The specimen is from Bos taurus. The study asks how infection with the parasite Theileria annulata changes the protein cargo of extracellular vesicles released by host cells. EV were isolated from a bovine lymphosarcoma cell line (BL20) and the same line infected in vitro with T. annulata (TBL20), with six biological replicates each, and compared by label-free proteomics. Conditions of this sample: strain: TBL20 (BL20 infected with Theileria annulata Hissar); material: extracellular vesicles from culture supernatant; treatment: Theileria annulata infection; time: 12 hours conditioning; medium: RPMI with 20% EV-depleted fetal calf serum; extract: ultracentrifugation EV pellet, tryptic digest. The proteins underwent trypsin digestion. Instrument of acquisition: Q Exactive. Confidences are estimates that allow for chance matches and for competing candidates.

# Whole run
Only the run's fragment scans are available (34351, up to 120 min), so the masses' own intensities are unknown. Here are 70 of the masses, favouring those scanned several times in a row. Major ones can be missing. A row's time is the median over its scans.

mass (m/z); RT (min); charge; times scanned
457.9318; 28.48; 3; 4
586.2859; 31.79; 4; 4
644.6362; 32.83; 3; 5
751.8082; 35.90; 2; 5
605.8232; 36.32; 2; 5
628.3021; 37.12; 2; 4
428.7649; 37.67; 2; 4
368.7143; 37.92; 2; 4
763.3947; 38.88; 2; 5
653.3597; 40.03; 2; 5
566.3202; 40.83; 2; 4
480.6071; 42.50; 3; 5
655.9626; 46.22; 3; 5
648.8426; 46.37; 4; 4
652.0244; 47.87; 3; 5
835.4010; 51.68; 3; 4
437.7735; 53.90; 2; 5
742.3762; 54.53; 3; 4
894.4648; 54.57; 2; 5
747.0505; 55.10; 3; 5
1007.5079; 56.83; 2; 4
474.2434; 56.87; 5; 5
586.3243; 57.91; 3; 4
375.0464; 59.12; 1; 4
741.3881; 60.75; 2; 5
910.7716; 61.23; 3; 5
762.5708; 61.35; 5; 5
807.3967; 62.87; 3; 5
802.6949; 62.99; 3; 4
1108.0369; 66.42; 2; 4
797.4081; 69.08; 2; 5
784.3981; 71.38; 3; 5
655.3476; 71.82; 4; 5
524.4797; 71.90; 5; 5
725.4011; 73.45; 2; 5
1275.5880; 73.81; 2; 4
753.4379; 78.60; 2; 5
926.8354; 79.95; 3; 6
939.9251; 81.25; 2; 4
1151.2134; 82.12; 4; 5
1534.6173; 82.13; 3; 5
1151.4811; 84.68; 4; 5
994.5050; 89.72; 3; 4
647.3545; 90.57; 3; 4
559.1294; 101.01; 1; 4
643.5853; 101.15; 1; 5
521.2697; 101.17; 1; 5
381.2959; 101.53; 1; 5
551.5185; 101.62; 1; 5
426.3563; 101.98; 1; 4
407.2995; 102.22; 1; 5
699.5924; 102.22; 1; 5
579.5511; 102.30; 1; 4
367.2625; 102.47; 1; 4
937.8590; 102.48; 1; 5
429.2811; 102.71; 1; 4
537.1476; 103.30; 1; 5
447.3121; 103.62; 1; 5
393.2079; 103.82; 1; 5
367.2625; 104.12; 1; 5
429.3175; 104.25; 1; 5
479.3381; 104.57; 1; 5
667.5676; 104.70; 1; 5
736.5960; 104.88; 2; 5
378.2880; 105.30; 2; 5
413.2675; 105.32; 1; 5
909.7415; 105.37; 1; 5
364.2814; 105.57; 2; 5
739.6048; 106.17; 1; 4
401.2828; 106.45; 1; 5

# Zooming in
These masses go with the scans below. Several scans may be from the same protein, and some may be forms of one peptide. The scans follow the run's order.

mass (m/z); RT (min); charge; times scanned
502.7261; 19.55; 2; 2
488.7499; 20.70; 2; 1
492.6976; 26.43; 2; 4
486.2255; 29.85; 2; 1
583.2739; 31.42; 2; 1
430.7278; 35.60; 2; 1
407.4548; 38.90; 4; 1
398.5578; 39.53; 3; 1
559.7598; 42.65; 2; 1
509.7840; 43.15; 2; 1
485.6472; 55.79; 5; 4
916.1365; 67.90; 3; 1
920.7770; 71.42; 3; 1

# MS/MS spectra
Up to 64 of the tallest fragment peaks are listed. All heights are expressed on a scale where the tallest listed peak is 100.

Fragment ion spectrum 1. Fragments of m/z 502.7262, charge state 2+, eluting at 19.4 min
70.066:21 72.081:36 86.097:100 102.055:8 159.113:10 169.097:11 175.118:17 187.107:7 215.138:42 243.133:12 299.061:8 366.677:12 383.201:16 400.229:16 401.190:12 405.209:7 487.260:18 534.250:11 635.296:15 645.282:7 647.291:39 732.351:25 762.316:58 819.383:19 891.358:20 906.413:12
Suggested sequence: LEDC[+57.0215]SPQR (99%)
Interpreted peaks: 70.07 -> immonium P; 86.10 -> immonium L/I; 102.06 -> immonium E; 175.12 -> y(1)+; 215.14 -> a(2)+; 243.13 -> b(2)+; 383.20 -> y(3)-NH3+; 400.23 -> y(3)+; 487.26 -> y(4)+; 647.29 -> y(5)+; 762.32 -> y(6)+; 891.36 -> y(7)+

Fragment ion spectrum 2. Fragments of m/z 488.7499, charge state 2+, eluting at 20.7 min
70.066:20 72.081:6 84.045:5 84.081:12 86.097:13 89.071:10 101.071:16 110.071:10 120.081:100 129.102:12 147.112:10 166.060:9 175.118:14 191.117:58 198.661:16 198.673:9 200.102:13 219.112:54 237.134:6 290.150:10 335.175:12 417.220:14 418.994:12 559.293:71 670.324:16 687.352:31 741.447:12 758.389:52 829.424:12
Suggested sequence: FAAQAANQR (99%)
Interpreted peaks: 84.05 -> immonium Q-NH3; 101.07 -> immonium Q; 120.08 -> immonium F; 175.12 -> y(1)+; 191.12 -> a(2)+; 200.10 -> int AQ; 219.11 -> b(2)+; 290.15 -> b(3)+; 417.22 -> y(3)+; 559.29 -> y(5)+; 670.32 -> y(6)-NH3+; 687.35 -> y(6)+; 758.39 -> y(7)+; 829.42 -> y(8)+

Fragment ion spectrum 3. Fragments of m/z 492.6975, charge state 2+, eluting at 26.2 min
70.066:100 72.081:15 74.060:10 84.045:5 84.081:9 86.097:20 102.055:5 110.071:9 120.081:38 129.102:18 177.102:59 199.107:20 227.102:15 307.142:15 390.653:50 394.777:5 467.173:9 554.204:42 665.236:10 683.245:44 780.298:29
Suggested sequence: GFPESC[+57.0215]C[+57.0215]K (99%)
Interpreted peaks: 70.07 -> immonium P; 84.05 -> immonium E-H2O; 84.08 -> immonium K-NH3; 102.06 -> immonium E; 120.08 -> immonium F; 129.10 -> y(1)-H2O+; 177.10 -> a(2)+; 199.11 -> int PE-CO; 227.10 -> int PE; 307.14 -> y(2)+; 390.65 -> y(6)++; 467.17 -> y(3)+; 554.20 -> y(4)+; 665.24 -> y(5)-H2O+; 683.25 -> y(5)+; 780.30 -> y(6)+

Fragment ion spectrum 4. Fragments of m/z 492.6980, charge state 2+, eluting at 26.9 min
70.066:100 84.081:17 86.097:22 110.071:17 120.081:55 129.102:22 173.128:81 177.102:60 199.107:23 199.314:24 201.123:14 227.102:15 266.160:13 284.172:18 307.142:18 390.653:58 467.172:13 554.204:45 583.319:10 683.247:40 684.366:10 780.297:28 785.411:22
Same precursor as scan 3. Recurring here: that scan's y(2)+, y(3)+, y(4)+, y(5)+, y(6)+ and y(6)++.
Suggested sequence: GFPESC[+57.0215]C[+57.0215]K (99%)
Interpreted peaks: 70.07 -> immonium P; 84.08 -> immonium K-NH3; 120.08 -> immonium F; 129.10 -> y(1)-H2O+; 177.10 -> a(2)+; 199.11 -> int PE-CO; 227.10 -> int PE; 307.14 -> y(2)+; 390.65 -> y(6)++; 467.17 -> y(3)+; 554.20 -> y(4)+; 683.25 -> y(5)+; 780.30 -> y(6)+

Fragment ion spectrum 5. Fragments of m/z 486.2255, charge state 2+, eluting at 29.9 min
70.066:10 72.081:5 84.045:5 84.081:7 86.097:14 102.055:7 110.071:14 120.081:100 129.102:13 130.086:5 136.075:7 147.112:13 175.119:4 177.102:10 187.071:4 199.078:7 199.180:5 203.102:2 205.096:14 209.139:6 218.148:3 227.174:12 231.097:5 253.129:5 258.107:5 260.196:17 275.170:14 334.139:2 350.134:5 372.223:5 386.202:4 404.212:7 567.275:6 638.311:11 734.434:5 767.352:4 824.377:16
Suggested sequence: FGEAYEGAK (99%)
Interpreted peaks: 84.05 -> immonium E-H2O; 84.08 -> immonium K-NH3; 102.06 -> immonium E; 120.08 -> immonium F; 129.10 -> y(1)-H2O+; 130.09 -> y(1)-NH3+; 136.08 -> immonium Y; 147.11 -> y(1)+; 177.10 -> a(2)+; 187.07 -> int GE; 205.10 -> b(2)+; 218.15 -> y(2)+; 258.11 -> int GEA; 275.17 -> y(3)+; 334.14 -> b(3)+; 350.13 -> int YEG; 386.20 -> y(4)-H2O+; 404.21 -> y(4)+; 567.28 -> y(5)+; 638.31 -> y(6)+; 767.35 -> y(7)+; 824.38 -> y(8)+

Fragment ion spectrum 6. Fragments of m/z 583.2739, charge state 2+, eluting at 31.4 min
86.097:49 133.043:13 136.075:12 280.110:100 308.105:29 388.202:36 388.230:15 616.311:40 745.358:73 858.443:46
Suggested sequence: C[+57.0215]FIEAQNQR (90%)
Interpreted peaks: 86.10 -> immonium L/I; 133.04 -> a(1)+; 280.11 -> a(2)+; 308.11 -> b(2)+; 616.31 -> y(5)+; 745.36 -> y(6)+; 858.44 -> y(7)+

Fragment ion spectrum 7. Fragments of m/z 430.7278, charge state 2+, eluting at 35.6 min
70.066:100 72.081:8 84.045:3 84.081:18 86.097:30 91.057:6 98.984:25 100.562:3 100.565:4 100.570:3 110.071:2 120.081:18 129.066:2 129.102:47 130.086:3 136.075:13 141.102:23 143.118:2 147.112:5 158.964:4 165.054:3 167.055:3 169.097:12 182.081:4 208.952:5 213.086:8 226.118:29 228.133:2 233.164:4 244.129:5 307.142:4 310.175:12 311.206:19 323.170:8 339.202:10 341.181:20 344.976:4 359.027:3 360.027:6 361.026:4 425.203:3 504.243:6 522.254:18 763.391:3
Suggested sequence: PAGLPDKY (99%)
Interpreted peaks: 70.07 -> immonium P; 84.08 -> immonium K-NH3; 86.10 -> immonium L/I; 129.07 -> int AG; 136.08 -> immonium Y; 141.10 -> a(2)+; 169.10 -> b(2)+; 182.08 -> y(1)+; 213.09 -> int PD; 226.12 -> b(3)+; 244.13 -> int DK; 310.18 -> y(2)+; 311.21 -> a(4)+; 339.20 -> b(4)+; 341.18 -> int PDK; 425.20 -> y(3)+; 504.24 -> y(4)-H2O+; 522.25 -> y(4)+; 763.39 -> y(7)+

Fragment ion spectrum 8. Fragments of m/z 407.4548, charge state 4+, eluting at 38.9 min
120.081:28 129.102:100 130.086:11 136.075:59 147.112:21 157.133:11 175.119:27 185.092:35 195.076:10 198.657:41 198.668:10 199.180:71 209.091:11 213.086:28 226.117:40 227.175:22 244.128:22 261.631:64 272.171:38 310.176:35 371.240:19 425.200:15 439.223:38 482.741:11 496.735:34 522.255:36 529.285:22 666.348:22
Against scan 7, this peptide measures about 766.35 Da heavier. The peaks in common include that scan's y(2)+, y(3)+ and y(4)+.
Suggested sequence: DPNHFRPAGLPDKY (90%)
Interpreted peaks: 120.08 -> immonium F; 136.08 -> immonium Y; 185.09 -> a(2)+; 195.08 -> b(2)-H2O+; 213.09 -> b(2)+; 226.12 -> int PAG; 261.63 -> y(4)++; 310.18 -> y(2)+; 425.20 -> y(3)+; 496.74 -> b(9)++; 522.26 -> y(4)+

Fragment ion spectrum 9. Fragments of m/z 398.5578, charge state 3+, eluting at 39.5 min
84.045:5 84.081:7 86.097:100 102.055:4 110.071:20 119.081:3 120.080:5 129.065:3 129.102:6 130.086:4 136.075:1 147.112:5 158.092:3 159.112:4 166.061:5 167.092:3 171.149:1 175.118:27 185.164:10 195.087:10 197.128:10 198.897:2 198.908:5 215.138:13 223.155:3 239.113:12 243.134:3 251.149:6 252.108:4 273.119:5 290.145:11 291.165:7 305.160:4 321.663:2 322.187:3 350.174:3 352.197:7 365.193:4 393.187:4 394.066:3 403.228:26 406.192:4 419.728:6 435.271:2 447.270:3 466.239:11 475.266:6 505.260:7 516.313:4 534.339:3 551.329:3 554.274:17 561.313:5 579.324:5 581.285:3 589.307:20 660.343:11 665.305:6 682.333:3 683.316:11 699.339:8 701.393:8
Suggested sequence: EIIHNALIDR (99%)
Interpreted peaks: 84.05 -> immonium E-H2O; 86.10 -> immonium L/I; 102.06 -> a(1)+; 110.07 -> immonium H; 158.09 -> y(1)-NH3+; 175.12 -> y(1)+; 215.14 -> a(2)+; 223.16 -> int IH-CO; 243.13 -> b(2)+; 251.15 -> int IH; 252.11 -> int HN; 273.12 -> y(2)-NH3+; 290.15 -> y(2)+; 365.19 -> int IHN; 403.23 -> y(3)+; 419.73 -> y(7)++; 475.27 -> b(4)-H2O+; 516.31 -> y(4)+; 589.31 -> b(5)-H2O+; 660.34 -> b(6)-H2O+; 701.39 -> y(6)+

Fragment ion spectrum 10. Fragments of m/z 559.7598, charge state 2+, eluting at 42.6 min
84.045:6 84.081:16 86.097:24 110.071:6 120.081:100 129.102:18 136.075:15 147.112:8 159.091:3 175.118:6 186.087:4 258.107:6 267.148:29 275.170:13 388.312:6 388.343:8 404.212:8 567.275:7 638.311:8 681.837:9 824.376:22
Against scan 5, the neutral mass is about 147.07 Da heavier. The peaks in common include scan 5's y(1)+, y(3)+, y(4)+, y(5)+, y(6)+ and y(8)+.
Suggested sequence: FFGEAYEGAK (99%)
Interpreted peaks: 84.05 -> immonium E-H2O; 84.08 -> immonium K-NH3; 120.08 -> immonium F; 129.10 -> y(1)-H2O+; 136.08 -> immonium Y; 147.11 -> y(1)+; 258.11 -> int GEA; 267.15 -> a(2)+; 275.17 -> y(3)+; 404.21 -> y(4)+; 567.28 -> y(5)+; 638.31 -> y(6)+; 824.38 -> y(8)+

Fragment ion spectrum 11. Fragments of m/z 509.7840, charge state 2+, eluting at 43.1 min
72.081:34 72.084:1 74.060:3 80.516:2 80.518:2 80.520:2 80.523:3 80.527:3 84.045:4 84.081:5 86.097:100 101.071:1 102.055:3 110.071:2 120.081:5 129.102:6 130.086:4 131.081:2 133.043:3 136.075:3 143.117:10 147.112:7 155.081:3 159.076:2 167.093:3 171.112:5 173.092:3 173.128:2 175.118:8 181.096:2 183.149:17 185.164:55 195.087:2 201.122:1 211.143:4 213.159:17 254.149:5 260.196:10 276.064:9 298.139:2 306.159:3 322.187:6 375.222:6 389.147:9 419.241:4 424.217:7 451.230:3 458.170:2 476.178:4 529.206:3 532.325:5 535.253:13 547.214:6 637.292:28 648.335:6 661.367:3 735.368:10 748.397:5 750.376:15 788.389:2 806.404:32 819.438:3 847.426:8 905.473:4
Suggested sequence: IVASIC[+57.0215]DLK (65%); or IVASLC[+57.0215]DLK (30%)
I/L variants: identical fragment masses.
Interpreted peaks (best match): 72.08 -> immonium V; 84.08 -> immonium K-NH3; 86.10 -> immonium L/I; 129.10 -> y(1)-H2O+; 130.09 -> y(1)-NH3+; 131.08 -> int AS-CO; 133.04 -> immonium C(cam); 147.11 -> y(1)+; 159.08 -> int AS; 173.13 -> int SI-CO; 185.16 -> a(2)+; 201.12 -> int SI; 213.16 -> b(2)+; 260.20 -> y(2)+; 276.06 -> int C[+57.0215]D; 375.22 -> y(3)+; 389.15 -> int IC[+57.0215]D; 476.18 -> int SIC[+57.0215]D; 535.25 -> y(4)+; 648.34 -> y(5)+; 735.37 -> y(6)+; 788.39 -> y(7)-H2O+; 806.40 -> y(7)+; 905.47 -> y(8)+
Apparently also in the isolation window: VAPLGEEFR (2+), giving 171.11 -> b(2)+; 175.12 -> y(1)+; 322.19 -> y(2)+; 451.23 -> y(3)+; 637.29 -> y(5)+; 750.38 -> y(6)+; 847.43 -> y(7)+

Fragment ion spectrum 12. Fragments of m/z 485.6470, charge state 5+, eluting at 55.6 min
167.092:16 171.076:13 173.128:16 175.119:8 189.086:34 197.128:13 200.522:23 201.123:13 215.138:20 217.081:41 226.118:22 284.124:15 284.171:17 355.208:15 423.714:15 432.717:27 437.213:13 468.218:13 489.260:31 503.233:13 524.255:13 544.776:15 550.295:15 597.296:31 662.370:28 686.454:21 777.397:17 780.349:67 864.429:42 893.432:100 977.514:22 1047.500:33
Suggested sequence: AVEHLDDLPGALSELSDLH[+57.0215]AHK (70%)
Interpreted peaks: 173.13 -> int LS-CO; 189.09 -> int SE-CO; 201.12 -> int LS; 217.08 -> int SE; 226.12 -> int PGA; 284.17 -> y(2)+; 355.21 -> y(3)+; 423.71 -> y(7)-H2O++; 432.72 -> y(7)++; 437.21 -> b(4)+; 489.26 -> y(8)++; 524.26 -> b(10)++; 544.78 -> y(9)-H2O++; 550.30 -> b(5)+; 597.30 -> y(10)++; 662.37 -> y(5)+; 777.40 -> y(6)+; 780.35 -> b(7)+; 864.43 -> y(7)+; 893.43 -> b(8)+; 977.51 -> y(8)+; 1047.50 -> b(10)+

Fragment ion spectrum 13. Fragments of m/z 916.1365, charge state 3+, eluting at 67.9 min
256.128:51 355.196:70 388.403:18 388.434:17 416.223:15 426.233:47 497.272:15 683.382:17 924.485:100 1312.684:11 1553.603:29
Suggested sequence: [+42.0106]-AAAVAAPLAAGGEEAAATTSVPGSPGLPGSR (90%)
Interpreted peaks: 256.13 -> b(3)+; 355.20 -> b(4)+; 416.22 -> y(4)+; 426.23 -> b(5)+; 497.27 -> b(6)+; 683.38 -> y(7)+; 924.49 -> y(10)+; 1312.68 -> y(14)+

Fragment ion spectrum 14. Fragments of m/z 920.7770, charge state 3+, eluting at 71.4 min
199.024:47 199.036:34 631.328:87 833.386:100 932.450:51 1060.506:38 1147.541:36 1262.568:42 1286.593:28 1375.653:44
Suggested sequence: LVTDQNISDNWVIDSGAVSDWNVGR (90%)
Interpreted peaks: 631.33 -> y(5)+; 833.39 -> y(7)+; 932.45 -> y(8)+; 1060.51 -> y(10)+; 1147.54 -> y(11)+; 1262.57 -> y(12)+; 1286.59 -> b(11)+; 1375.65 -> y(13)+

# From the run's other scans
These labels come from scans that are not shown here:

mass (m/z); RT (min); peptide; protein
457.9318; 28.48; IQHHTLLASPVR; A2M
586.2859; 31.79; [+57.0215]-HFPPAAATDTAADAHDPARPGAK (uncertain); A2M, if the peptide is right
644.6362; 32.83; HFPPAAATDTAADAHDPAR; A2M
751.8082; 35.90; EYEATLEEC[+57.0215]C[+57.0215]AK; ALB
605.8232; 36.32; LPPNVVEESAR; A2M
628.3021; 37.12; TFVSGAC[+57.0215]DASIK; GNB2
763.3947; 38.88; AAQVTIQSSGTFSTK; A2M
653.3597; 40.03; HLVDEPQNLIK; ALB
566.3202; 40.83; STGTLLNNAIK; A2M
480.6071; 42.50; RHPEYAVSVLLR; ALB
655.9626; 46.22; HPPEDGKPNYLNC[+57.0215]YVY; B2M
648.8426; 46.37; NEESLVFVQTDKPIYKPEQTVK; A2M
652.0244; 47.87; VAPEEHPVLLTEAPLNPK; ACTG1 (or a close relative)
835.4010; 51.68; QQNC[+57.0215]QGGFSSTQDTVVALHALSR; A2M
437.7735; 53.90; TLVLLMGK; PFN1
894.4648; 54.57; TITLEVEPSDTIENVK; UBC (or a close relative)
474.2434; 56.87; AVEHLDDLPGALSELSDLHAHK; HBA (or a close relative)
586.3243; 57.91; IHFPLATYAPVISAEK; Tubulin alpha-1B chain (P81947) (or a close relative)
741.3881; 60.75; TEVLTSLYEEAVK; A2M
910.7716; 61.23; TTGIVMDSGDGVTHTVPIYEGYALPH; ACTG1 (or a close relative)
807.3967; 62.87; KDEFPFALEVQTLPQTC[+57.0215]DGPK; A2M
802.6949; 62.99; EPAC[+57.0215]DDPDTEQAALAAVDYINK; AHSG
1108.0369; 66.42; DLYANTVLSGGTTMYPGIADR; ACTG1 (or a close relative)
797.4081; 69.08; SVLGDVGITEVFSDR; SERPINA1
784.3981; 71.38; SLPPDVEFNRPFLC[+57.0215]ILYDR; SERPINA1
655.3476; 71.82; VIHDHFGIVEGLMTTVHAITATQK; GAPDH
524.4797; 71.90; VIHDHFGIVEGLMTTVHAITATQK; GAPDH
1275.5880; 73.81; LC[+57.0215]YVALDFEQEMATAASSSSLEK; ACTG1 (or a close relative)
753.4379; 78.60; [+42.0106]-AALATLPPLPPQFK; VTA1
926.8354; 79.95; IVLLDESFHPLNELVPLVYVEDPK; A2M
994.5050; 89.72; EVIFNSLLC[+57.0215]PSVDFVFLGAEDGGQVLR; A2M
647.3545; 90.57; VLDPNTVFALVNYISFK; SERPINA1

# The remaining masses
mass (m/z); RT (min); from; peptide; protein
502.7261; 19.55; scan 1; LEDC[+57.0215]SPQR; TSPAN6
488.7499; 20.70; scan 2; FAAQAANQR; CPNE1
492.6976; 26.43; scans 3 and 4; GFPESC[+57.0215]C[+57.0215]K; TSPAN6
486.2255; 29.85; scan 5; FGEAYEGAK; SAA1
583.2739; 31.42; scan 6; C[+57.0215]FIEAQNQR; TNFAIP3
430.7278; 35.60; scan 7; PAGLPDKY; SAA1 (or a close relative)
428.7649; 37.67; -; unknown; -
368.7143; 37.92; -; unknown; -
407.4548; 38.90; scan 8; DPNHFRPAGLPDKY; SAA1 (or a close relative)
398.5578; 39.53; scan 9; EIIHNALIDR; TNFAIP3
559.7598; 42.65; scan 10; FFGEAYEGAK; SAA1
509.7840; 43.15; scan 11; IVASIC[+57.0215]DLK (I or L uncertain); HMGCS1
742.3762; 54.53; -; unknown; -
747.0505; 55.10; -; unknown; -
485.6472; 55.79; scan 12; AVEHLDDLPGALSELSDLH[+57.0215]AHK (uncertain); HBA (or a close relative), if the peptide is right
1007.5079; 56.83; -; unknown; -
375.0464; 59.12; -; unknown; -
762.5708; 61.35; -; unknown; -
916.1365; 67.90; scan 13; [+42.0106]-AAAVAAPLAAGGEEAAATTSVPGSPGLPGSR; LRCH4
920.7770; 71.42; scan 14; LVTDQNISDNWVIDSGAVSDWNVGR; ACP1
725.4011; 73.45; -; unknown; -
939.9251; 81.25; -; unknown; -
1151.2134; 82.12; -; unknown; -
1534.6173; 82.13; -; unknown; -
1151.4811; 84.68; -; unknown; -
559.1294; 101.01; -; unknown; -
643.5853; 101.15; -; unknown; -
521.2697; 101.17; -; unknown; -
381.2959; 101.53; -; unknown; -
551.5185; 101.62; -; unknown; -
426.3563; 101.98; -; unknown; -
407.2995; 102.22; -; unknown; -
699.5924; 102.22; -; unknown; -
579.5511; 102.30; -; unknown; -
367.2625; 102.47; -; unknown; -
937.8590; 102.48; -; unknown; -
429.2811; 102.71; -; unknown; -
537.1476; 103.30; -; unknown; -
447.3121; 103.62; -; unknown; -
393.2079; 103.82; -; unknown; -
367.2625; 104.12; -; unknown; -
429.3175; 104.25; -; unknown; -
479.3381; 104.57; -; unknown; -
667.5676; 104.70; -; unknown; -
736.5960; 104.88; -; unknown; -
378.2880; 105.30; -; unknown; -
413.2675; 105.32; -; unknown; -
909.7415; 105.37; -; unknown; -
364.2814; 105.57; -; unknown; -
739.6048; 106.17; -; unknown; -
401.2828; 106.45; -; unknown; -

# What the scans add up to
- Scans 1, 3 and 4: 2 peptides of Tetraspanin-6 (TSPAN6, Q32KU6). These scans cover residues 172-187 of its 245 residues.
- Scans 5, 7, 8 and 10: 4 peptides of Serum amyloid A protein (SAA1, P35541). These scans cover residues 23-32 and 117-130 of its 130 residues. 2 of the peptides could also come from a close relative.
- Scans 6 and 9: 2 peptides of Tumor necrosis factor alpha-induced protein 3 (TNFAIP3, E1BKC3). These scans cover residues 62-71 and 667-675 of its 780 residues.